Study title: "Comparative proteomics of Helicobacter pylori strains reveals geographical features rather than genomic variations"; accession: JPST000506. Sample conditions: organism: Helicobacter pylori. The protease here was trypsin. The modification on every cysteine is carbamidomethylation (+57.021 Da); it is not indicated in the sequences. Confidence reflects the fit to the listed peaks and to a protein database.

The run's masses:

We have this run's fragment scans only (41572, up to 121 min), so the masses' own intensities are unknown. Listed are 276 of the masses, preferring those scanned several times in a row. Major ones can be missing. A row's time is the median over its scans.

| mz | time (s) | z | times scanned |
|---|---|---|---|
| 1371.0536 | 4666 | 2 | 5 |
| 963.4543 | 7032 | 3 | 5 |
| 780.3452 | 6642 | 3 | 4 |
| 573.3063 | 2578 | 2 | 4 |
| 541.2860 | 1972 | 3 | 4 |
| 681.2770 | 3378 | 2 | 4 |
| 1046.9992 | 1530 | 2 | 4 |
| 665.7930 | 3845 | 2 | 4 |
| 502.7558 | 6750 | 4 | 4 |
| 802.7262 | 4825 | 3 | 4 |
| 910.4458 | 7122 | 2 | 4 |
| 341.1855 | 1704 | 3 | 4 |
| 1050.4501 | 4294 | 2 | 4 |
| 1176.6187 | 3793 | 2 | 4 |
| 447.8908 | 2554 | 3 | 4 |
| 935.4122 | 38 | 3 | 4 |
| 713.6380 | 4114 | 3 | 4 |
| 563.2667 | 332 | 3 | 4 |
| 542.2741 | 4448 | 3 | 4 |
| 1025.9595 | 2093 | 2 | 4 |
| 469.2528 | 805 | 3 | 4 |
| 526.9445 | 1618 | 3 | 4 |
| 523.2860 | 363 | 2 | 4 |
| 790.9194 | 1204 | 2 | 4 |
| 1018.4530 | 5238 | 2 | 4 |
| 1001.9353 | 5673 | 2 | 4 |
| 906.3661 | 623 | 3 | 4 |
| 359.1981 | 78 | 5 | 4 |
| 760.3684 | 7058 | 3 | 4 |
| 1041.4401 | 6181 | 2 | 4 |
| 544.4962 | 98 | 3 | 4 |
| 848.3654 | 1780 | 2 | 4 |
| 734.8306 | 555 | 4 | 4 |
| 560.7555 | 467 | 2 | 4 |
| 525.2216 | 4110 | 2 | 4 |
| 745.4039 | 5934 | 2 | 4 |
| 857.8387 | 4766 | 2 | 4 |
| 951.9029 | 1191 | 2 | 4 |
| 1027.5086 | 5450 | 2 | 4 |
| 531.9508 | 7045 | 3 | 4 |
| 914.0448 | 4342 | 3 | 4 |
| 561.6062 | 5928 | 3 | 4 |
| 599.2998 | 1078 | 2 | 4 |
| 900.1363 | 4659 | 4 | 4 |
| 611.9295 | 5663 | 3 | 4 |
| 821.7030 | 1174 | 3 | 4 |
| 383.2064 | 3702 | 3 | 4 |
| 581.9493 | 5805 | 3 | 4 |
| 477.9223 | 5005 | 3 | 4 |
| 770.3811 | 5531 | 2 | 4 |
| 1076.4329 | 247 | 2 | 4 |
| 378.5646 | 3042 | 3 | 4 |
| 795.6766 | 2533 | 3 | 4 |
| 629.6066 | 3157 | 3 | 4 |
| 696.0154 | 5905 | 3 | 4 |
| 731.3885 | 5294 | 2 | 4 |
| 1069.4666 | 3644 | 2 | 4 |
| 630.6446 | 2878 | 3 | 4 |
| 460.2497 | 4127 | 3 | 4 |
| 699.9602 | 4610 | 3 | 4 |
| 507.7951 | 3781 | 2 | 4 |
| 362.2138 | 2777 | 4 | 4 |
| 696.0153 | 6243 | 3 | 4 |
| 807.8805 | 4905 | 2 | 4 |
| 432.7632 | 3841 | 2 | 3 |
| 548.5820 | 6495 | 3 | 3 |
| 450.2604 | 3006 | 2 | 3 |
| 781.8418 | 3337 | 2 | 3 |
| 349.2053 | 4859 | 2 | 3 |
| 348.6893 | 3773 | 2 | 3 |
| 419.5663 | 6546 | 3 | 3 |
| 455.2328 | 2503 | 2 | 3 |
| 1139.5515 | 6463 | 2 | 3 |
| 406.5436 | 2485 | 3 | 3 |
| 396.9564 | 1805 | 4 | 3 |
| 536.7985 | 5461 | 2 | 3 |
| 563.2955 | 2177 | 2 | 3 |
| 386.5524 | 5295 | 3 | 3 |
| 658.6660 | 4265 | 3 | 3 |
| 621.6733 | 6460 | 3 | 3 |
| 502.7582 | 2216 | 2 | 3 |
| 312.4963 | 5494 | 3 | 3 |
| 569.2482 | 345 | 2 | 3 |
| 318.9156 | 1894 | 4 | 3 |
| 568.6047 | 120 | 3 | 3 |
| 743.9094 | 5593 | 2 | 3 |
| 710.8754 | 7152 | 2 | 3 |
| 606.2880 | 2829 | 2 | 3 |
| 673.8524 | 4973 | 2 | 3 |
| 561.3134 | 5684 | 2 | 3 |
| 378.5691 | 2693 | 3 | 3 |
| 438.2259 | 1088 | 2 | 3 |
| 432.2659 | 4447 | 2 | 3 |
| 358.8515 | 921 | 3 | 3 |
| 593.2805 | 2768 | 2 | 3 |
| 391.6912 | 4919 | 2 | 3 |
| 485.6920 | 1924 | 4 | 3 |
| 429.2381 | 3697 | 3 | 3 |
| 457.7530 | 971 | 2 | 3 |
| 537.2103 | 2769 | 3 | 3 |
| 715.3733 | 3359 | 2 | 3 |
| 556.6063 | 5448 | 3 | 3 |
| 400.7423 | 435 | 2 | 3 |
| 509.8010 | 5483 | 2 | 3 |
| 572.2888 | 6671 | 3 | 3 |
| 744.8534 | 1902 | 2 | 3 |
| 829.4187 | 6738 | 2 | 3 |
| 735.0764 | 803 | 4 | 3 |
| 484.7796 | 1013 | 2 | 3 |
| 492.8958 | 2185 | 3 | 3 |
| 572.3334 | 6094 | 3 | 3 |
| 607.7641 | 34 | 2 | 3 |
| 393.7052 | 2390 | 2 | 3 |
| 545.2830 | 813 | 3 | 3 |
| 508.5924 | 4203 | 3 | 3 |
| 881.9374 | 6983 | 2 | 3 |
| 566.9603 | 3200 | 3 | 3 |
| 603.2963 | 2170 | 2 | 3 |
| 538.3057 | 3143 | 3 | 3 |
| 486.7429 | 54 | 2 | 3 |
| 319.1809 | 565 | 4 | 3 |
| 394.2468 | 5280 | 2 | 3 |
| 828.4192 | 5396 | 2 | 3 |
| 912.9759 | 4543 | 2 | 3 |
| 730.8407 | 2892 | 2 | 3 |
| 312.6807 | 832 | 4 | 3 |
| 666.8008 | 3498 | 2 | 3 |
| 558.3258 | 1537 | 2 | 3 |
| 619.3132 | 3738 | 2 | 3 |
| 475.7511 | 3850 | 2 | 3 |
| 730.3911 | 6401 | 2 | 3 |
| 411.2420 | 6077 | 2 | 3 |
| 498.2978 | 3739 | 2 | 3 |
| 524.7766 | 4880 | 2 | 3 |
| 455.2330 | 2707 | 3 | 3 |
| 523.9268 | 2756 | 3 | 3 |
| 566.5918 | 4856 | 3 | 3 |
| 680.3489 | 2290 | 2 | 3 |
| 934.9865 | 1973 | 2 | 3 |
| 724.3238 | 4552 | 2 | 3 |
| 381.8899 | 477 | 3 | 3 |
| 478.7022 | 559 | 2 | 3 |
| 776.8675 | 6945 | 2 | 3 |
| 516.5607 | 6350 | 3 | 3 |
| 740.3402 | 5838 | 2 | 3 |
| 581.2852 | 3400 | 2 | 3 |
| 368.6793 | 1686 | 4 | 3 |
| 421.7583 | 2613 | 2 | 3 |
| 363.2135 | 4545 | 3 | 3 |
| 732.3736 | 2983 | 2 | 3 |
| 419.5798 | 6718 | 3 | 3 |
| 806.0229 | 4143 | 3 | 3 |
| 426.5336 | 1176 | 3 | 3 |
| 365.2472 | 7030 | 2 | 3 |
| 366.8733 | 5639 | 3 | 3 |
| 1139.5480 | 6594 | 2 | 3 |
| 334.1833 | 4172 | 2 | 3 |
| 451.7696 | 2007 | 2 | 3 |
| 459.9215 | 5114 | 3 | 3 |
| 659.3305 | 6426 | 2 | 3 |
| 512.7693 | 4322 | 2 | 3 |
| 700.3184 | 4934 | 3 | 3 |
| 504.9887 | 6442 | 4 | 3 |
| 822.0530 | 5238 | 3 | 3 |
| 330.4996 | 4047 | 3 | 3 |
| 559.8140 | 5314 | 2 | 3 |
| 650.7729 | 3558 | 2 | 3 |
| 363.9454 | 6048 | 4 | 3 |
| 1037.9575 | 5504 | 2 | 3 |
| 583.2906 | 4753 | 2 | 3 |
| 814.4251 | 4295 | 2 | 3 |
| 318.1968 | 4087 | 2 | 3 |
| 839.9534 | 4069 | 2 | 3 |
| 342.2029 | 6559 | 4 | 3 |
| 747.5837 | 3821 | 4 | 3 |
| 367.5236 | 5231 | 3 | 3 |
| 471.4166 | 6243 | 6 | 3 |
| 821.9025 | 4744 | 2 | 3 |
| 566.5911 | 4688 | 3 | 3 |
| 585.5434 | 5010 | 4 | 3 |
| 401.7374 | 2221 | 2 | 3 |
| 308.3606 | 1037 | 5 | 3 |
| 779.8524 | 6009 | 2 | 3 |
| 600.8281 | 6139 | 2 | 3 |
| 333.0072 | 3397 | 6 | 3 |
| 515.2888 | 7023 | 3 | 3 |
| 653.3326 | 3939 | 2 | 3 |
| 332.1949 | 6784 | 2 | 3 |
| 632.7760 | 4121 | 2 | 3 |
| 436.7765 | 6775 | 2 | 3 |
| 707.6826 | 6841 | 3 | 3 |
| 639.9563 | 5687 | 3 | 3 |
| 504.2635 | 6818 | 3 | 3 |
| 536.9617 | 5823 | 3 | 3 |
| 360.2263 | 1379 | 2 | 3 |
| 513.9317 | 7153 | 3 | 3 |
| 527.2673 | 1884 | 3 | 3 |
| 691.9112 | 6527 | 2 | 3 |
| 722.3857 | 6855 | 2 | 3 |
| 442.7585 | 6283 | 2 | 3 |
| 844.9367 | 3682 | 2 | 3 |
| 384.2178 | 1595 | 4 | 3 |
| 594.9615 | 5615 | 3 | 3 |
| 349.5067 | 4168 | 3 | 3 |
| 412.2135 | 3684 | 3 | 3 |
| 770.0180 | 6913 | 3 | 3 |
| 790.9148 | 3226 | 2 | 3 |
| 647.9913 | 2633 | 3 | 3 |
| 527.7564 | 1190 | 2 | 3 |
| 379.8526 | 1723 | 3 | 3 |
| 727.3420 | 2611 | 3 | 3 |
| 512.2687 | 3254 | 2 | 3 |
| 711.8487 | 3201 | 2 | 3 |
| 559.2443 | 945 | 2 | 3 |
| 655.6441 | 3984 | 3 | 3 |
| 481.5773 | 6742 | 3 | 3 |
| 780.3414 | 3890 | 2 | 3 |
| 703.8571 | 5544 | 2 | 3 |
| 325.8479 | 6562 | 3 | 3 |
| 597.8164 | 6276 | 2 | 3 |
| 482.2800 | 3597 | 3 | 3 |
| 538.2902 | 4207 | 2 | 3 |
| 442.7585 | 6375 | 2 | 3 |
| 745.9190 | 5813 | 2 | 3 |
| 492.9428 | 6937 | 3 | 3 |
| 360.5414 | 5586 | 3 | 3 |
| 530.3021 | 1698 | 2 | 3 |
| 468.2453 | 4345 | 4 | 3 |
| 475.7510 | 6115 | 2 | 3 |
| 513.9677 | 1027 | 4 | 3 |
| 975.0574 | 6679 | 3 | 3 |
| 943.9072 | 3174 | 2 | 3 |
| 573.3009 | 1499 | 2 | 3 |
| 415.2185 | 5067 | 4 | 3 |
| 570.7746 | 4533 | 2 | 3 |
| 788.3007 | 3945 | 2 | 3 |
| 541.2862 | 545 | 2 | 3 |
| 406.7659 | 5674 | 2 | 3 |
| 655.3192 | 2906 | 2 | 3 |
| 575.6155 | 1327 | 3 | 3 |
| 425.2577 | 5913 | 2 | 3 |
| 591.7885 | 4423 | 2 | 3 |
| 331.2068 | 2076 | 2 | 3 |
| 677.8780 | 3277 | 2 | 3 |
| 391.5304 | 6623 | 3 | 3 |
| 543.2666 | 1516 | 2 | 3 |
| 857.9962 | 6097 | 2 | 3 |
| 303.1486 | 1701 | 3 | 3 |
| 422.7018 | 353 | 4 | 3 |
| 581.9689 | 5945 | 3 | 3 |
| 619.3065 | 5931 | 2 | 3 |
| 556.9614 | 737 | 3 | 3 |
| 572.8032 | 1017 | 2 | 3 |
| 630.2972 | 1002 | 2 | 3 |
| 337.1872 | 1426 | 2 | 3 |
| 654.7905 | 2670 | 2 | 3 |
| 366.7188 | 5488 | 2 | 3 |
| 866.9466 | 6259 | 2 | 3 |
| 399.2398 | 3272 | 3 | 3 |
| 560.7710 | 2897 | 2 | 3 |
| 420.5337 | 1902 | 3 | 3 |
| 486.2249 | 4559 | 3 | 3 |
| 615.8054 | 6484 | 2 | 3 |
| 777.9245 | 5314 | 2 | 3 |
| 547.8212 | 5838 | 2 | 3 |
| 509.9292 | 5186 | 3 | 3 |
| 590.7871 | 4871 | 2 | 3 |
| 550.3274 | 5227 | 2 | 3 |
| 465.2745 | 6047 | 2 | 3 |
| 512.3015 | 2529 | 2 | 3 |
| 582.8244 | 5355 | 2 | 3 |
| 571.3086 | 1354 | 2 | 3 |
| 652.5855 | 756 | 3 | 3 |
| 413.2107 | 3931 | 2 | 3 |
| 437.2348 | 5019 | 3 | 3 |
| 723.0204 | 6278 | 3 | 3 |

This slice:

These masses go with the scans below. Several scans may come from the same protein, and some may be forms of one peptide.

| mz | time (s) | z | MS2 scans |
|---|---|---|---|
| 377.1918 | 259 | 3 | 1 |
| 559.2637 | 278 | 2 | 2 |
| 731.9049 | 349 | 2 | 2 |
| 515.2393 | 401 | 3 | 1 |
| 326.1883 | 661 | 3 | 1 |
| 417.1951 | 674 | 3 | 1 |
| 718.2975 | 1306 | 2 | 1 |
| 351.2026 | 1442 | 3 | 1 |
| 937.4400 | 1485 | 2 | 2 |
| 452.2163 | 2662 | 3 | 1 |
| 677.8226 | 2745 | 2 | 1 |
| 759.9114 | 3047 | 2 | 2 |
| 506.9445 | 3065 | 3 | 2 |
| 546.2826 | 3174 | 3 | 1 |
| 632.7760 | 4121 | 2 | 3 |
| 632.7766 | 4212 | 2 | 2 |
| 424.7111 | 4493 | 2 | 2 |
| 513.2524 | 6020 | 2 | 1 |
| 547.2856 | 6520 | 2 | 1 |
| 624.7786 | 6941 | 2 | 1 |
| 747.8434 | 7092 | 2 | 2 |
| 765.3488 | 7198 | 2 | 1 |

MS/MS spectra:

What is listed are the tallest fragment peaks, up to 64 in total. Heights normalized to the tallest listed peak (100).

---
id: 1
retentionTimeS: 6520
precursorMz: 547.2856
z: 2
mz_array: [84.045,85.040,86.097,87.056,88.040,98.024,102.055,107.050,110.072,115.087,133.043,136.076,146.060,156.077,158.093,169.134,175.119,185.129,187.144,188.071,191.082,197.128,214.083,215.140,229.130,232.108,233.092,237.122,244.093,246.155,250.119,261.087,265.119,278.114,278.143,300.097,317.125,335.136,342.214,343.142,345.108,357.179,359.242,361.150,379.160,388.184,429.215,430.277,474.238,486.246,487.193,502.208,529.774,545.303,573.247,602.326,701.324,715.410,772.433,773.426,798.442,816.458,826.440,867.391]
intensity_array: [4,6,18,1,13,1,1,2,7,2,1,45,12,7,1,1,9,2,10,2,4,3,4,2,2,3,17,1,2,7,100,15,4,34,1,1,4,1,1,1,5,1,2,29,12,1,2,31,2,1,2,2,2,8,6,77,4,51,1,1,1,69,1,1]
Putative peptide: NYTIGDALAR [firm, 99%]
From: Leucine--tRNA ligase (leuS, Q9ZJ63)
Annotated peaks: a_2 at 250.119, y_6 at 602.326, y_8 at 816.458, y_7 at 715.410, imm. Y at 136.076, b_2 at 278.114, y_4 at 430.277, b_3-H2O at 361.150, imm. L/I at 86.097, b_2-NH3 at 261.087, imm. D at 88.040, b_3 at 379.160, int(TI-CO) at 187.144, y_1 at 175.119, y_5 at 545.303, y_2 at 246.155, int(YT) at 265.119, int(TI-H2O) at 197.128, y_3 at 359.242, b_4-H2O at 474.238, int(TI) at 215.140, y_2-NH3 at 229.130, int(AL) at 185.129, int(GDA) at 244.093, y_1-NH3 at 158.093, y_3-NH3 at 342.214, y_8-H2O at 798.442, int(IGDA) at 357.179, int(YT-CO) at 237.122, a_1 at 87.056

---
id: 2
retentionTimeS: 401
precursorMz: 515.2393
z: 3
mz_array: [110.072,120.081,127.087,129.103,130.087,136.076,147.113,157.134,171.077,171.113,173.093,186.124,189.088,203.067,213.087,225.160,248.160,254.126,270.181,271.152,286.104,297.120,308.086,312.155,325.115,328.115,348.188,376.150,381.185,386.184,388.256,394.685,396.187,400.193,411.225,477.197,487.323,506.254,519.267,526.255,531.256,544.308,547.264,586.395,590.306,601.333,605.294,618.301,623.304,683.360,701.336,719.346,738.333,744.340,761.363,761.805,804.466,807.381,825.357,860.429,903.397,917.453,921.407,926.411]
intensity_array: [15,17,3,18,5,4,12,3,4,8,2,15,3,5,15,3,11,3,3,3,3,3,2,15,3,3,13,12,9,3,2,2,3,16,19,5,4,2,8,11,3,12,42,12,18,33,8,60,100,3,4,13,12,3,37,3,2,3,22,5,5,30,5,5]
Putative peptide: NREFATSDPDYTK [firm, 99%]
From: Leucine--tRNA ligase (leuS, Q9ZJ63)
Annotated peaks: y_5 at 623.304, b_5 at 618.301, b_4 at 547.264, y_7 at 825.357, y_3 at 411.225, y_1-H2O at 129.103, a_5 at 590.306, imm. F at 120.081, b_3 at 400.193, int(DP) at 213.087, y_5++ at 312.155, b_6 at 719.346, int(PDY) at 376.150, y_6 at 738.333, y_1 at 147.113, y_2 at 248.160, y_4 at 526.255, a_4 at 519.267, y_5-H2O at 605.294, y_1-NH3 at 130.087, y_8 at 926.411, int(PDYT) at 477.197, b_8 at 921.407, b_8-H2O at 903.397, int(SD) at 203.067, imm. Y at 136.076, b_6-H2O at 701.336, int(TS-H2O) at 171.077, int(TS) at 189.088, b_2-NH3 at 254.126, int(DPD) at 328.115, b_2 at 271.152, b_7-H2O++ at 394.685, int(AT) at 173.093
Probably mixed in: IGVCGPVGSGK [z=2] - b_2 at 171.113, b_3 at 270.181, y_4 at 348.188, y_6 at 544.308, y_7 at 601.333, b_7 at 683.360, y_8 at 761.363, y_9 at 860.429, y_10 at 917.453

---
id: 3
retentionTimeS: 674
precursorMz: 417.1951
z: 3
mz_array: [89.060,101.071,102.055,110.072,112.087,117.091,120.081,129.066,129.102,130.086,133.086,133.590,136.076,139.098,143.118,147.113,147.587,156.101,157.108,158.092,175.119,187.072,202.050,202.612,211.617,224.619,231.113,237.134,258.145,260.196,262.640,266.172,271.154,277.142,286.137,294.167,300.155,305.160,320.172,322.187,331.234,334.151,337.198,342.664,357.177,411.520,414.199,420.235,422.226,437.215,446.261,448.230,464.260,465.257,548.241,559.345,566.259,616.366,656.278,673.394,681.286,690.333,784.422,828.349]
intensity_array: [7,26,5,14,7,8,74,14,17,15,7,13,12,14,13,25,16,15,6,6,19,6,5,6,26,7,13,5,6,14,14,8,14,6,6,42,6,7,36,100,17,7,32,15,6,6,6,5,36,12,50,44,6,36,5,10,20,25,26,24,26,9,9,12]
Putative peptide: RHQFDEDFR [firm, 99%]
From: 5'-3' exonuclease (EC574_01145, A0A438ZPR3)
Annotated peaks: y_2 at 322.187, imm. F at 120.081, b_2 at 294.167, b_3 at 422.226, imm. Q at 101.071, y_5 at 681.286, b_3++ at 211.617, y_4 at 566.259, y_1 at 175.119, b_2++ at 147.587, b_5++ at 342.664, imm. H at 110.072, y_3 at 437.215, y_6 at 828.349, a_2 at 266.172, y_2-NH3 at 305.160, b_5-NH3++ at 334.151, imm. R-NH3 at 112.087, b_2-NH3 at 277.142, b_3-H2O++ at 202.612, y_1-H2O at 157.108, y_1-NH3 at 158.092, parent-NH3+++ at 411.520, y_4-H2O at 548.241, imm. E at 102.055
Probably mixed in: RYQQGGIDALK [z=3] - y_1 at 147.113, y_2 at 260.196, b_2 at 320.172, y_3 at 331.234, y_4 at 446.261, b_3 at 448.230, y_5 at 559.345, y_6 at 616.366, b_6 at 690.333

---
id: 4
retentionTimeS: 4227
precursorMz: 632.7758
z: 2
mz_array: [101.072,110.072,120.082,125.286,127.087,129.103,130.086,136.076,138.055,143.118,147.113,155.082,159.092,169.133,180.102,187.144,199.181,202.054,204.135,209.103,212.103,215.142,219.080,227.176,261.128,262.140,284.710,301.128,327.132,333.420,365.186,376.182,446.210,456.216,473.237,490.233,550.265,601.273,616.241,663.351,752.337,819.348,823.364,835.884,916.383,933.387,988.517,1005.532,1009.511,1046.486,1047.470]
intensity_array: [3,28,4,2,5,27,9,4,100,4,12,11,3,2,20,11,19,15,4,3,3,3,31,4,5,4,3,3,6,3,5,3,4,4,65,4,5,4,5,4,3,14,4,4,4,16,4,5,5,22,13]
Putative peptide: AM[Oxidation]LNWCPNDK [firm, 99%]
From: Leucine--tRNA ligase (leuS, Q9ZJ63)
Annotated peaks: y_4 at 473.237, b_2 at 219.080, y_1-H2O at 129.103, y_7 at 933.387, y_6 at 819.348, y_1 at 147.113, b_2-CH4SO at 155.082, y_1-NH3 at 130.086, int(PND) at 327.132, y_5-NH3 at 616.241, y_2 at 262.140, b_4 at 446.210, y_3 at 376.182, imm. W at 159.092
Probably mixed in: IM[Oxidation]QTLIGQSMK [z=2] - b_2 at 261.128, y_3 at 365.186, b_4 at 490.233, y_5 at 550.265, y_6 at 663.351, b_9 at 988.517

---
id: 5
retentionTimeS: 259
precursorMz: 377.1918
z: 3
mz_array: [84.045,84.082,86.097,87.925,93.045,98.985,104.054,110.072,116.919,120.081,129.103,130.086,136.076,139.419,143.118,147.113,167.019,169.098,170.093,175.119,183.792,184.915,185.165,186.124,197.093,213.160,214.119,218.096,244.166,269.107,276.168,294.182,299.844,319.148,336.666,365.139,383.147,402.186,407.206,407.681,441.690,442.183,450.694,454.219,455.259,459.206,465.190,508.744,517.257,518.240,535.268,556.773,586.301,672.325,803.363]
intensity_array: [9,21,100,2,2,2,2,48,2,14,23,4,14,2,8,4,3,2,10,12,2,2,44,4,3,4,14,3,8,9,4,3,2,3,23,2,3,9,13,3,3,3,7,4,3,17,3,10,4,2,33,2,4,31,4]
Putative peptide: LVNMHQMTR [firm, 99%]
From: a variant or close relative of 5'-3' exonuclease (EC574_01145, A0A438ZPR3)
Annotated peaks: imm. L/I at 86.097, imm. H at 110.072, a_2 at 185.165, y_4 at 535.268, y_5 at 672.325, y_5++ at 336.666, y_7++ at 459.206, int(VN) at 214.119, y_3 at 407.206, y_1 at 175.119, y_8++ at 508.744, imm. Q-NH3 at 84.045, int(MH) at 269.107, y_6++ at 402.186, y_7-NH3++ at 450.694, y_6 at 803.363, int(VN-CO) at 186.124, b_2 at 213.160, y_2 at 276.168, y_4-H2O at 517.257, int(NMH) at 383.147, y_4-NH3 at 518.240, imm. M at 104.054

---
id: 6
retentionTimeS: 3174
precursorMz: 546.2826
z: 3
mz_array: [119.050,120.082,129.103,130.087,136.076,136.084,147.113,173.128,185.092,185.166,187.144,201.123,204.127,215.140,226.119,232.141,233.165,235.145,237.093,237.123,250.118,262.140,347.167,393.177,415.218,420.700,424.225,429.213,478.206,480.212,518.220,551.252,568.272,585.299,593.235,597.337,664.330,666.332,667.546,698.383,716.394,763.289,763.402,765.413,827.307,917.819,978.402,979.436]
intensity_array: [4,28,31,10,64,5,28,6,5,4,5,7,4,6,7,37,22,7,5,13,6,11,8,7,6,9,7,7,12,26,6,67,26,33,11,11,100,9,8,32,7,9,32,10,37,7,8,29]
Putative peptide: KKDPQNYVIASMDK [firm, 99%]
From: a variant or close relative of 5'-3' exonuclease (EC574_01145, A0A438ZPR3)
Annotated peaks: y_6 at 664.330, y_5 at 551.252, imm. Y at 136.076, y_7 at 763.402, b_2++ at 129.103, y_1 at 147.113, y_4 at 480.212, y_2 at 262.140, b_5 at 597.337, y_1-NH3 at 130.087, y_3 at 393.177, b_4++ at 235.145, int(PQ) at 226.119, b_7-NH3++ at 429.213

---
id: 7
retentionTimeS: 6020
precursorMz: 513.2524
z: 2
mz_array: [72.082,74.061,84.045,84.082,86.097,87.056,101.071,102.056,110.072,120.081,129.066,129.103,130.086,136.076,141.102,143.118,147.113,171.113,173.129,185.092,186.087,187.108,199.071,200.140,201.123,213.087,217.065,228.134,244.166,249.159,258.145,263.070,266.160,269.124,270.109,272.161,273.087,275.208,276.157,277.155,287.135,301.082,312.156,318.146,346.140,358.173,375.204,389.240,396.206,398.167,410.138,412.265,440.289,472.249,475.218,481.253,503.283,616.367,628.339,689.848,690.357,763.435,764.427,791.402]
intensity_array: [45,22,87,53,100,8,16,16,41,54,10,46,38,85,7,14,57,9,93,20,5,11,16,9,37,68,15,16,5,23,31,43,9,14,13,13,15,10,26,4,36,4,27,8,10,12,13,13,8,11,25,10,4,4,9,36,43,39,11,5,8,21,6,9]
Putative peptide: M[Oxidation]DFINIEK [firm, 99%]
From: Leucine--tRNA ligase (leuS, Q9ZJ63)
Annotated peaks: imm. L/I at 86.097, imm. E-H2O at 84.045, y_1 at 147.113, imm. F at 120.081, imm. K-NH3 at 84.082, y_1-H2O at 129.103, b_2 at 263.070, y_4 at 503.283, y_5 at 616.367, y_1-NH3 at 130.086, parent-CH4SO++ at 481.253, y_2-H2O at 258.145, y_2 at 276.157, b_3 at 410.138, y_6 at 763.435, imm. E at 102.056, b_2-CH4SO at 199.071, int(FIN) at 375.204, y_3 at 389.240, b_3-CH4SO at 346.140, imm. N at 87.056

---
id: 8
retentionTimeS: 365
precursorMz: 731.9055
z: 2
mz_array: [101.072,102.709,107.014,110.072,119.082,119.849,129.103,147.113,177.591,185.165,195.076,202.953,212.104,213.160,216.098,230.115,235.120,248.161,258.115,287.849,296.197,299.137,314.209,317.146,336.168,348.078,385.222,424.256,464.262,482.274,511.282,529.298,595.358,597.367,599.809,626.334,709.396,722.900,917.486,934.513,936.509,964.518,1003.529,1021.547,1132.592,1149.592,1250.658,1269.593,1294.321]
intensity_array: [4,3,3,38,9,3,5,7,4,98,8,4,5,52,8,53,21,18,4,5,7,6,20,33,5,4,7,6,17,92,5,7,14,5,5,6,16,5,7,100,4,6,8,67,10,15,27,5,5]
Putative peptide: VITQSPQNLPHTK [firm, 99%]
From: Leucine--tRNA ligase (leuS, Q9ZJ63)
Annotated peaks: y_8 at 934.513, a_2 at 185.165, y_4 at 482.274, y_9 at 1021.547, int(TQ) at 230.115, b_2 at 213.160, imm. H at 110.072, int(TQS) at 317.146, y_11 at 1250.658, int(PH) at 235.120, b_3 at 314.209, y_2 at 248.161, y_4-H2O at 464.262, y_6 at 709.396, y_5 at 595.358, int(QS) at 216.098, y_9-H2O at 1003.529, y_3 at 385.222, b_5 at 529.298, y_8-NH3 at 917.486, b_3-H2O at 296.197, y_1 at 147.113, b_4-H2O at 424.256, int(TQS-H2O) at 299.137, b_9-NH3 at 964.518, y_9++ at 511.282, parent-H2O++ at 722.900, int(PHT) at 336.168, int(TQ-H2O) at 212.104, y_1-H2O at 129.103, imm. Q at 101.072

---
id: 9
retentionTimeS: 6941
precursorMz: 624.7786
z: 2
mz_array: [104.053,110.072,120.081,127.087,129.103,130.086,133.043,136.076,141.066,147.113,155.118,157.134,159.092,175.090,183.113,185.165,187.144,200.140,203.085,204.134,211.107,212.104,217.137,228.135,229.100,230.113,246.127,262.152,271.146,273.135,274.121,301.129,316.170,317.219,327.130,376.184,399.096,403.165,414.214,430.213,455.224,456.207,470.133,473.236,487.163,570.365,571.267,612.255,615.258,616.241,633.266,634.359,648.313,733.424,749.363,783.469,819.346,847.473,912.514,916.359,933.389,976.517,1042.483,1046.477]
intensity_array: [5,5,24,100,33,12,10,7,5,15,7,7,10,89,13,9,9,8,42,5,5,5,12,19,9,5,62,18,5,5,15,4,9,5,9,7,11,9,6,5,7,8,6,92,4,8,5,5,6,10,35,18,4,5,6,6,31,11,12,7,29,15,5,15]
Against scan 4, the neutral mass is about 15.99 Da lighter. Recurring here: that scan's y_1, y_3, y_4, y_6 and y_7. Shifted by that mass: that scan's b_2 to 203.085, b_4 to 430.213.
Putative peptide: AMLNWCPNDK [firm, 99%]
From: Leucine--tRNA ligase (leuS, Q9ZJ63)
Annotated peaks: y_4 at 473.236, a_2 at 175.090, b_2 at 203.085, y_5 at 633.266, y_1-H2O at 129.103, y_6 at 819.346, y_7 at 933.389, int(LN) at 228.135, y_1 at 147.113, y_8 at 1046.477, y_1-NH3 at 130.086, imm. W at 159.092, y_5-NH3 at 616.241, imm. C(cam) at 133.043, b_3 at 316.170, int(PND) at 327.130, y_4-NH3 at 456.207, int(LN-CO) at 200.140, y_4-H2O at 455.224, y_3 at 376.184, y_7-NH3 at 916.359, y_5-H2O at 615.258, int(LNW) at 414.214, int(NW-CO) at 273.135, int(PN) at 212.104, imm. M at 104.053, b_4 at 430.213, int(CPND) at 487.163, int(NW) at 301.129
Probably mixed in: CLENVGM[Oxidation]LGIK [z=2] - b_2 at 274.121, y_3 at 317.219, b_3 at 403.165, y_6 at 634.359, y_7 at 733.424, y_8 at 847.473, y_9 at 976.517

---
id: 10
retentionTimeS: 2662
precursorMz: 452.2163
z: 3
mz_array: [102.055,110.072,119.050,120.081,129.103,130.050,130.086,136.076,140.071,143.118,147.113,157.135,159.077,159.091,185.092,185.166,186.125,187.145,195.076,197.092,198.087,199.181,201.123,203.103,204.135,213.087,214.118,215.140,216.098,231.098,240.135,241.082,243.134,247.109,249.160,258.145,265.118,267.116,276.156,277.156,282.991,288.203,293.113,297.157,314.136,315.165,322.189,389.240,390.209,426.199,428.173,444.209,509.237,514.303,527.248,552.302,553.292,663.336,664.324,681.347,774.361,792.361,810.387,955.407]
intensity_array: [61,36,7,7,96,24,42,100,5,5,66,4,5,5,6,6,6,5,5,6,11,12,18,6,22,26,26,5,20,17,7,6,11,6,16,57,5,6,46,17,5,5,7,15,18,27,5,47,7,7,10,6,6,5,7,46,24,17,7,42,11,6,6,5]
Putative peptide: VNTETEEYLEK [firm, 99%]
From: Elongation factor P (efp, P56004)
Annotated peaks: imm. Y at 136.076, y_1-H2O at 129.103, y_1 at 147.113, imm. E at 102.055, y_2-H2O at 258.145, y_3 at 389.240, y_4 at 552.302, y_2 at 276.156, y_1-NH3 at 130.086, y_5 at 681.347, b_3 at 315.165, int(TE-H2O) at 213.087, b_2 at 214.118, int(NT) at 216.098, y_5-H2O at 663.336, int(TE) at 231.098, int(YL) at 277.156, int(YL-CO) at 249.160, b_3-H2O at 297.157, int(LE) at 243.134, int(NT-H2O) at 198.087, b_4-H2O at 426.199, y_5-NH3 at 664.324, int(EY) at 293.113, b_5-H2O at 527.248, b_4 at 444.209, int(TE-CO) at 203.103, a_2 at 186.125, b_2-NH3 at 197.092, y_6 at 810.387, int(EY-CO) at 265.118, int(LE-CO) at 215.140

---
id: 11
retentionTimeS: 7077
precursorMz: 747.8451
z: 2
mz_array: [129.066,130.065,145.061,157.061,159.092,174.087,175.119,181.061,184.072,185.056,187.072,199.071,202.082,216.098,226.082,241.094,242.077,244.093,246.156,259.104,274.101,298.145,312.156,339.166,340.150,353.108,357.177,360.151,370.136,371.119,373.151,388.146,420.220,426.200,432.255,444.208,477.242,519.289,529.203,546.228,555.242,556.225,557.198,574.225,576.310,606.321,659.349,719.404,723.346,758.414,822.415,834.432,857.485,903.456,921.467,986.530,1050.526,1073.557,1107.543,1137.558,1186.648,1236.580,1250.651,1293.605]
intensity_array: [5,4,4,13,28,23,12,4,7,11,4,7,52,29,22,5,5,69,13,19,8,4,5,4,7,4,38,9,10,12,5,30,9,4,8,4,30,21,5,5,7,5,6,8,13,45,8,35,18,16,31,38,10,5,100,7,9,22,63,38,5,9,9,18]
Putative peptide: NSGEWSDLSSSVAR [firm, 99%]
From: Leucine--tRNA ligase (leuS, Q9ZJ63)
Annotated peaks: y_9 at 921.467, y_10 at 1107.543, b_2 at 202.082, y_6 at 606.321, y_8 at 834.432, y_7 at 719.404, b_4 at 388.146, imm. W at 159.092, a_2 at 174.087, y_5 at 519.289, b_3 at 259.104, y_12 at 1293.605, y_2 at 246.156, b_4-NH3 at 371.119, y_1 at 175.119, b_2-NH3 at 185.056, b_4-H2O at 370.136, a_4 at 360.151, y_11 at 1236.580, y_4 at 432.255, int(SGE) at 274.101, b_5 at 574.225, b_2-H2O at 184.072, b_5-NH3 at 557.198, b_3-H2O at 241.094, y_9-H2O at 903.456, b_3-NH3 at 242.077, int(GEW) at 373.151, a_5 at 546.228, int(GE) at 187.072, int(SG) at 145.061
Probably mixed in: NEISEVVM[Oxidation]VGGSTR [z=2] - b_2 at 244.093, b_3 at 357.177, y_4 at 420.220, b_4 at 444.208, y_5 at 477.242, y_6 at 576.310, y_7 at 723.346, y_8 at 822.415, y_10 at 1050.526, y_11 at 1137.558

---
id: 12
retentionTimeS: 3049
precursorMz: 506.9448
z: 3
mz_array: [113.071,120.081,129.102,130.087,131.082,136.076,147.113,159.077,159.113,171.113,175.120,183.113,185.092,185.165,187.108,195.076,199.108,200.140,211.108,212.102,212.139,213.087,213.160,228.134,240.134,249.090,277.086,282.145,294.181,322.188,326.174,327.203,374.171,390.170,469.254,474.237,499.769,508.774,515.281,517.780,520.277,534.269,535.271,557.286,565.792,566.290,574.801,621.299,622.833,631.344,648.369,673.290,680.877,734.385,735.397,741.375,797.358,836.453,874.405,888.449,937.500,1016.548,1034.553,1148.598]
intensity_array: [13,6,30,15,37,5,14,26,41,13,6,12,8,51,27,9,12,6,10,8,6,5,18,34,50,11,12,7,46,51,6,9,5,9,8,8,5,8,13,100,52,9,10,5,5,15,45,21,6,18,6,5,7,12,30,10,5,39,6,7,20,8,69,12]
Putative peptide: ASVINPTTSKPEFK [firm, 99%]
From: a variant or close relative of Leucine--tRNA ligase (leuS, Q9ZJ63)
Annotated peaks: y_9++ at 517.780, y_9 at 1034.553, y_4 at 520.277, int(VI-CO) at 185.165, b_3-H2O at 240.134, y_2 at 294.181, y_10++ at 574.801, int(SV-CO) at 159.113, y_7 at 836.453, a_2 at 131.082, int(IN) at 228.134, y_1-H2O at 129.102, y_6 at 735.397, int(SV) at 187.108, b_2 at 159.077, y_8 at 937.500, int(VI) at 213.160, y_11++ at 631.344, y_1-NH3 at 130.087, y_10-NH3++ at 566.290, y_1 at 147.113, int(PT-CO) at 171.113, int(PTTSK) at 515.281, y_10 at 1148.598, int(PT) at 199.108, int(VIN) at 327.203, int(NP) at 212.102, y_9-H2O at 1016.548, y_8++ at 469.254, y_9-H2O++ at 508.774, y_12++ at 680.877, int(IN-CO) at 200.140, imm. F at 120.081, y_11-NH3++ at 622.833, y_5 at 648.369, y_10-H2O++ at 565.792, int(PEF) at 374.171
Probably mixed in: M[Oxidation]EISPDFR [z=2] - y_1 at 175.120, b_2 at 277.086, y_2 at 322.188, b_3 at 390.170, y_4 at 534.269, y_5 at 621.299, y_6 at 734.385

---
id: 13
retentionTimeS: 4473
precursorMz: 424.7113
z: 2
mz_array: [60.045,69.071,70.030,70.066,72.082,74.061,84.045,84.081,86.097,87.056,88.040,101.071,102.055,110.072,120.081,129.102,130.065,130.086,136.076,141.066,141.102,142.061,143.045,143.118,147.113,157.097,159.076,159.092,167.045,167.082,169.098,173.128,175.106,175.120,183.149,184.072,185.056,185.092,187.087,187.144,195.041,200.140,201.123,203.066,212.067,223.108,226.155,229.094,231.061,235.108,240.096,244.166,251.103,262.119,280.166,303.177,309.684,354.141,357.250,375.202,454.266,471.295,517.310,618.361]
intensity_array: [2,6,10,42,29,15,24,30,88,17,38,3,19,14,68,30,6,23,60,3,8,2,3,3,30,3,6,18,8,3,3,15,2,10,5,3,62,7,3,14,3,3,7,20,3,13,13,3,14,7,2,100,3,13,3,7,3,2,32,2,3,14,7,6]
Putative peptide: DDFNLPK [firm, 98%]
From: Leucine--tRNA ligase (leuS, Q9ZJ63)
Annotated peaks: y_2 at 244.166, imm. L/I at 86.097, imm. F at 120.081, imm. P at 70.066, a_1 at 88.040, y_3 at 357.250, imm. K-NH3 at 84.081, y_1-H2O at 129.102, y_1 at 147.113, y_1-NH3 at 130.086, a_2 at 203.066, imm. N at 87.056, b_2 at 231.061, y_4 at 471.295, int(FN) at 262.119, y_2-H2O at 226.155, y_5 at 618.361, y_4-NH3 at 454.266, y_5++ at 309.684, int(FNL) at 375.202

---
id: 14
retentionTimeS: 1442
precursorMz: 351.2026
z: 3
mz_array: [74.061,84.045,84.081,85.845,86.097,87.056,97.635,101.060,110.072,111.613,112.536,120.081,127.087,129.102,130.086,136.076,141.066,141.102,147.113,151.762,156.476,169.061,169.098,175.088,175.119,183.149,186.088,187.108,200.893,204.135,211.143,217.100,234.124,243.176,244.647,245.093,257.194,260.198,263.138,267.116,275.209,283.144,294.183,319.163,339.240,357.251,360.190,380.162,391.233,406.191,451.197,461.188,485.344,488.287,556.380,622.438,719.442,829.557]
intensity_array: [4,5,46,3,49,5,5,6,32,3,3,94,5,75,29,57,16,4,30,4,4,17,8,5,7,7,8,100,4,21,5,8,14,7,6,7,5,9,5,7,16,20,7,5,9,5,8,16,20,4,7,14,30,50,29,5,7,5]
Putative peptide: ANFYAPIKK [good, 95%]
From: Uncharacterized protein (EC547_00700, A0AB37V151)
Annotated peaks: imm. F at 120.081, y_1-H2O at 129.102, imm. Y at 136.076, imm. L/I at 86.097, imm. K-NH3 at 84.081, y_4 at 485.344, y_1 at 147.113, y_1-NH3 at 130.086, y_5 at 556.380, b_2-NH3 at 169.061, y_2 at 275.209, int(PIK) at 339.240, b_2 at 186.088, y_4++ at 243.176, y_6 at 719.442, imm. N at 87.056, y_1++ at 74.061

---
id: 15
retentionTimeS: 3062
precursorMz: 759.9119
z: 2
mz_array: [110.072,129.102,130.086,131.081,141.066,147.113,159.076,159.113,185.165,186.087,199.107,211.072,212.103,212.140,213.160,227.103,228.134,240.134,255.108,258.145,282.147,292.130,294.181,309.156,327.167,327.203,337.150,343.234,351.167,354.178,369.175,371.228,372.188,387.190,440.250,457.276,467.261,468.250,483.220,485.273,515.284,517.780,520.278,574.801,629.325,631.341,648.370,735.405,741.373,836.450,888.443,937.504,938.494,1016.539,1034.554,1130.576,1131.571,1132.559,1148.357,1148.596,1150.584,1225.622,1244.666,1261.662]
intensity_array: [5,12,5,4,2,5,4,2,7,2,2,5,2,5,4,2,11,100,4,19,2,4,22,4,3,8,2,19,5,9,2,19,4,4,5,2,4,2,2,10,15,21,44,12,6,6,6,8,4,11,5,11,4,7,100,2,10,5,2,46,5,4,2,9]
Same neutral mass as scan 12, at another charge and at about the same time. Recurring here: that scan's y_6, y_7, y_8, y_9, y_9++, y_10, y_10++ and y_11++.
Putative peptide: ASVINPTTSKPEFK [firm, 99%]
From: a variant or close relative of Leucine--tRNA ligase (leuS, Q9ZJ63)
Annotated peaks: y_9 at 1034.554, b_3-H2O at 240.134, y_10 at 1148.596, y_4 at 520.278, y_2 at 294.181, y_9++ at 517.780, b_3 at 258.145, b_4 at 371.228, a_4 at 343.234, int(PTTSK) at 515.284, y_10++ at 574.801, y_1-H2O at 129.102, y_7 at 836.450, y_8 at 937.504, int(IN) at 228.134, y_10-NH3 at 1131.571, b_5 at 485.273, y_11 at 1261.662, int(VIN) at 327.203, y_6 at 735.405, int(VI-CO) at 185.165, y_9-H2O at 1016.539, y_5 at 648.370, y_11++ at 631.341, y_1 at 147.113, y_1-NH3 at 130.086, int(VI) at 213.160, b_2 at 159.076, b_5-H2O at 467.261, int(PTTS) at 387.190, a_2 at 131.081, b_2-H2O at 141.066, b_5-NH3 at 468.250, int(PT) at 199.107, int(PE) at 227.103, int(NP) at 212.103, y_10-H2O at 1130.576, y_11-NH3 at 1244.666, a_5 at 457.276

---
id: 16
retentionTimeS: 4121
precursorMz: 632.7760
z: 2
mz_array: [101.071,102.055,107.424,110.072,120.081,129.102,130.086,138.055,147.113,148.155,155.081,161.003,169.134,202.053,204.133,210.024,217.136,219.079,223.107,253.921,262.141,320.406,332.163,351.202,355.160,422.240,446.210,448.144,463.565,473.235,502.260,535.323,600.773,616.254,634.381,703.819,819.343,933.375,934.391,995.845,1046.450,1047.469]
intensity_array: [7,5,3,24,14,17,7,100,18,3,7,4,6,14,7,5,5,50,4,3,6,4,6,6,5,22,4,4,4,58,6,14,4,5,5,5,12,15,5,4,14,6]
Same precursor as scan 4, but 2 min earlier. Recurring here: that scan's b_2, b_4, y_1, y_2, y_4, y_6 and y_7.
Putative peptide: AM[Oxidation]LNWCPNDK [firm, 99%]
From: Leucine--tRNA ligase (leuS, Q9ZJ63)
Annotated peaks: y_4 at 473.235, b_2 at 219.079, y_1 at 147.113, y_1-H2O at 129.102, y_7 at 933.375, y_6 at 819.343, b_2-CH4SO at 155.081, y_1-NH3 at 130.086, b_3 at 332.163, y_2 at 262.141, parent-CH4SO++ at 600.773, b_4 at 446.210

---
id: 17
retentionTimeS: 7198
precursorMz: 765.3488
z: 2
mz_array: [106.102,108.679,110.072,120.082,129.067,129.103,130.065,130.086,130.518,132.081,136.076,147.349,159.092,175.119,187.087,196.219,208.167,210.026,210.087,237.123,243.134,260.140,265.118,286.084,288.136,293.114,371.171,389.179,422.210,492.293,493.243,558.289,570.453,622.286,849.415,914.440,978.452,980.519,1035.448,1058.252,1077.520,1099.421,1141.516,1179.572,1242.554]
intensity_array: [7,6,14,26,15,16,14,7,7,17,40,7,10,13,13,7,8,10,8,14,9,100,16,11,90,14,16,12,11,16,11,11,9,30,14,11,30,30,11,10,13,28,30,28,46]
Putative peptide: TWTYENIEAM[Oxidation]QK [firm, 99%]
From: Leucine--tRNA ligase (leuS, Q9ZJ63)
Annotated peaks: a_2 at 260.140, b_2 at 288.136, y_10 at 1242.554, imm. Y at 136.076, y_8 at 978.452, y_5 at 622.286, y_9 at 1141.516, y_1-H2O at 129.103, b_3-H2O at 371.171, int(TY) at 265.118, int(TY-CO) at 237.123, int(YE) at 293.114, y_7 at 849.415, y_9-CH4SO at 1077.520, b_3 at 389.179, y_5-CH4SO at 558.289, y_3 at 422.210, y_4 at 493.243, imm. W at 159.092, int(IE) at 243.134, y_1-NH3 at 130.086

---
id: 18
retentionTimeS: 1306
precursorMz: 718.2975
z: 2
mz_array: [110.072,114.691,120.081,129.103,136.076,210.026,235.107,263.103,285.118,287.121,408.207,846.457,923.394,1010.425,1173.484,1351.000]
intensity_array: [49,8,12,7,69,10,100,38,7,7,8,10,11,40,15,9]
Putative peptide: DFYSEQEESSSK [good, 90%]
From: Sodium:proton antiporter (AA973_04325, A0A1A9H9A5)
Annotated peaks: a_2 at 235.107, imm. Y at 136.076, y_9 at 1010.425, b_2 at 263.103, y_10 at 1173.484, imm. F at 120.081, y_8 at 923.394, y_4 at 408.207, y_1-H2O at 129.103

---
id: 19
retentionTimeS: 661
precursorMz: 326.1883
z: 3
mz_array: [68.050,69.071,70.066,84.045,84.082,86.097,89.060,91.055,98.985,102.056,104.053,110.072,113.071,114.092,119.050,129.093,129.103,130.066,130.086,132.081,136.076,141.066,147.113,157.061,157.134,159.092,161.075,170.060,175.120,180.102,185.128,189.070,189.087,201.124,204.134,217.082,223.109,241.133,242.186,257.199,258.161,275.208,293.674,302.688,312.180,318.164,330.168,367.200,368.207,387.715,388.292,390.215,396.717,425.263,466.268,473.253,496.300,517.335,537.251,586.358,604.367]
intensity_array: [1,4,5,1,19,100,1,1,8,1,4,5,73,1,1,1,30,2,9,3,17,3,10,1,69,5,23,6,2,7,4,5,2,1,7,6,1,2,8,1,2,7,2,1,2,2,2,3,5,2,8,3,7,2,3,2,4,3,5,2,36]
Putative peptide: AIGMSELKK [firm, 99%]
From: Elongation factor P (efp, P56004)
Annotated peaks: imm. L/I at 86.097, a_2 at 157.134, y_5 at 604.367, y_1-H2O at 129.103, int(GM-CO) at 161.075, imm. K-NH3 at 84.082, y_1 at 147.113, y_1-NH3 at 130.086, int(LK) at 242.186, y_3 at 388.292, y_2 at 275.208, y_7++ at 396.717, int(SE) at 217.082, int(GM) at 189.070, y_6++ at 368.207, b_2 at 185.128, imm. M at 104.053, y_4 at 517.335, int(SEL) at 330.168, y_7-H2O++ at 387.715, y_5-H2O at 586.358, int(SE-CO) at 189.087, y_5++ at 302.688, imm. E-H2O at 84.045, imm. E at 102.056, y_2-H2O at 257.199

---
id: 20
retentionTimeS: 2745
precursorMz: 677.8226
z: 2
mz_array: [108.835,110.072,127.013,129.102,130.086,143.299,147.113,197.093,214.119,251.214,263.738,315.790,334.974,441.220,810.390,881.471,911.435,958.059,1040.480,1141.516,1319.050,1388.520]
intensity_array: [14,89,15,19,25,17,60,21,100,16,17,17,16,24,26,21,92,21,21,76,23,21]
The same neutral mass as scan 10, in a different charge state. Shared peaks include scan 10's b_2, y_1 and y_6.
Putative peptide: VNTETEEYLEK [firm, 99%]
From: Elongation factor P (efp, P56004)
Annotated peaks: b_2 at 214.119, y_7 at 911.435, y_1 at 147.113, y_6 at 810.390, y_1-NH3 at 130.086, y_8 at 1040.480, b_2-NH3 at 197.093, y_1-H2O at 129.102

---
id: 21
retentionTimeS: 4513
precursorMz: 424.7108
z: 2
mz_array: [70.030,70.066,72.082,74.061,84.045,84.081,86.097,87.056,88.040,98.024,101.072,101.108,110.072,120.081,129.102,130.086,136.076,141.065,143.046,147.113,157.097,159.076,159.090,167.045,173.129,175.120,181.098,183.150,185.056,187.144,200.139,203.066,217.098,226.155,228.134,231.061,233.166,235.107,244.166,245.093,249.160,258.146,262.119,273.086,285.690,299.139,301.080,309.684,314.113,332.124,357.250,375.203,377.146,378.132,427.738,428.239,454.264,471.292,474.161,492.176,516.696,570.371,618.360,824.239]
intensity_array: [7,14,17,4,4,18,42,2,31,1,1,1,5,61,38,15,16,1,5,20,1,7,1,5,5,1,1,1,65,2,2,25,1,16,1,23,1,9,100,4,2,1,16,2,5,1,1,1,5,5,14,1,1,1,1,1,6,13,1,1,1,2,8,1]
Same precursor as scan 13. Recurring here: scan 13's b_2, y_1, y_2, y_3, y_4, y_5 and y_5++.
Putative peptide: DDFNLPK [firm, 99%]
From: Leucine--tRNA ligase (leuS, Q9ZJ63)
Annotated peaks: y_2 at 244.166, imm. F at 120.081, imm. L/I at 86.097, y_1-H2O at 129.102, a_1 at 88.040, a_2 at 203.066, b_2 at 231.061, y_1 at 147.113, imm. K-NH3 at 84.081, y_2-H2O at 226.155, int(FN) at 262.119, y_1-NH3 at 130.086, imm. P at 70.066, y_3 at 357.250, y_4 at 471.292, y_5 at 618.360, y_4-NH3 at 454.264, int(NL-CO) at 200.139, imm. N at 87.056, int(NL) at 228.134, imm. K at 101.108, int(DFN) at 377.146, y_5++ at 309.684, b_3 at 378.132, b_4 at 492.176, int(FNL) at 375.203, b_4-H2O at 474.161

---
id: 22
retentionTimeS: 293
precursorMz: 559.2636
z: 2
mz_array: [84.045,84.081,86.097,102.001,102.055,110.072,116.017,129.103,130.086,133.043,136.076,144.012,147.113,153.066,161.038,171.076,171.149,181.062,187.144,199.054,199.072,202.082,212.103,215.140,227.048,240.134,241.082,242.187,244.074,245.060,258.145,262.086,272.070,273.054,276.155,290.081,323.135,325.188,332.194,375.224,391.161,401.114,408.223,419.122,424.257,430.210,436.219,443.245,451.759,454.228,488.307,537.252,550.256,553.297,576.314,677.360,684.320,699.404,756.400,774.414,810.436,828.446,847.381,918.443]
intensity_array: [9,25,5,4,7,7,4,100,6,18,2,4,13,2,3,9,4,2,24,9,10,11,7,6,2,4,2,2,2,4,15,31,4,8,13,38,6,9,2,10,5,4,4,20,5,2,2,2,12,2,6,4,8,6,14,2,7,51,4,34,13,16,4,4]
Putative peptide: CEEPNLVEK [firm, 99%]
From: Elongation factor P (efp, P56004)
Annotated peaks: y_1-H2O at 129.103, y_6 at 699.404, b_2 at 290.081, a_2 at 262.086, imm. K-NH3 at 84.081, b_3 at 419.122, a_1 at 133.043, y_7 at 828.446, y_2-H2O at 258.145, y_1 at 147.113, y_7-H2O at 810.436, y_2 at 276.155, y_3 at 375.224, int(PNL) at 325.188, imm. E-H2O at 84.045, parent-H2O++ at 550.256, int(PN) at 212.103, imm. E at 102.055, y_1-NH3 at 130.086, int(PNLVE) at 553.297, y_4 at 488.307, imm. L/I at 86.097, int(PNLV) at 424.257, b_3-H2O at 401.114, b_2-H2O at 272.070, int(EPNL) at 454.228
Probably mixed in: TLKPTPFNAK [z=2] - b_2 at 215.140, y_3 at 332.194, y_5 at 576.314, y_6 at 677.360, y_7 at 774.414

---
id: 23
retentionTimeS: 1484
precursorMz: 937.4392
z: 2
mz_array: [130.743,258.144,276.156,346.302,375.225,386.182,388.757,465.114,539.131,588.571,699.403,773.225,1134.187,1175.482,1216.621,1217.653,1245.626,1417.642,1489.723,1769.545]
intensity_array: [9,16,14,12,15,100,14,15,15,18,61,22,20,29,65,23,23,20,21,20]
Against scan 22, this peptide measures about 756.35 Da heavier. The peaks in common include scan 22's y_2, y_3 and y_6. Moved by the same mass: scan 22's b_3 to 1175.482 (b_10 here).
Putative peptide: TFHAGDKCEEPNLVEK [good, 90%]
From: Elongation factor P (efp, P56004)
Annotated peaks: b_3 at 386.182, y_6 at 699.403, b_10 at 1175.482, y_10 at 1245.626, y_2-H2O at 258.144, y_3 at 375.225, y_2 at 276.156

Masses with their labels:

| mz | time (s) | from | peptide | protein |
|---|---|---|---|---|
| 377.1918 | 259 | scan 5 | LVNMHQMTR | a variant or close relative of 5'-3' exonuclease (A0A438ZPR3) |
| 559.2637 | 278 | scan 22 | CEEPNLVEK | efp |
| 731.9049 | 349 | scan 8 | VITQSPQNLPHTK | leuS |
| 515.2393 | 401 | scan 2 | NREFATSDPDYTK | leuS |
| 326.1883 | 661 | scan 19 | AIGMSELKK | efp |
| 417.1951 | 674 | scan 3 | RHQFDEDFR | 5'-3' exonuclease (A0A438ZPR3) |
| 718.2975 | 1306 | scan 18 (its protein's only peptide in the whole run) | DFYSEQEESSSK | Sodium:proton antiporter (A0A1A9H9A5) (rests on one peptide) |
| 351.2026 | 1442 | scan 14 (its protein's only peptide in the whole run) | ANFYAPIKK | Uncharacterized protein (A0AB37V151) (rests on one peptide) |
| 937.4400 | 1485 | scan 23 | TFHAGDKCEEPNLVEK | efp |
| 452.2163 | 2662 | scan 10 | VNTETEEYLEK | efp |
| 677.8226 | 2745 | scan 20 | VNTETEEYLEK | efp |
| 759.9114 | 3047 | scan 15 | ASVINPTTSKPEFK | a variant or close relative of leuS |
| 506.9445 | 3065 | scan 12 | ASVINPTTSKPEFK | a variant or close relative of leuS |
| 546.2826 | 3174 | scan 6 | KKDPQNYVIASMDK | a variant or close relative of 5'-3' exonuclease (A0A438ZPR3) |
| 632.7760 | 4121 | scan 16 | AM[Oxidation]LNWCPNDK | leuS |
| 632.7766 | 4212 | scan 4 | AM[Oxidation]LNWCPNDK | leuS |
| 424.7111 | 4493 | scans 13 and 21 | DDFNLPK | leuS |
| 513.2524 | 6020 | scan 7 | M[Oxidation]DFINIEK | leuS |
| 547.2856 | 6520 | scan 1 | NYTIGDALAR | leuS |
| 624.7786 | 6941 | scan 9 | AMLNWCPNDK | leuS |
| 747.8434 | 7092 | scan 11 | NSGEWSDLSSSVAR | leuS |
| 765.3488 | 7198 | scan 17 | TWTYENIEAM[Oxidation]QK | leuS |

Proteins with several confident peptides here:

- Scans 1, 2, 4, 7, 8, 9, 11, 12, 13, 15, 16, 17 and 21: 9 peptides of Leucine--tRNA ligase (leuS, Q9ZJ63) or of its close relatives.
- Scans 3, 5 and 6: 3 peptides of 5'-3' exonuclease (EC574_01145, A0A438ZPR3) or of its close relatives.
- Scans 10, 19, 20, 22 and 23: 4 peptides of Elongation factor P (efp, P56004). These scans cover residues 2-10, 54-69 and 175-185 of its 187 residues.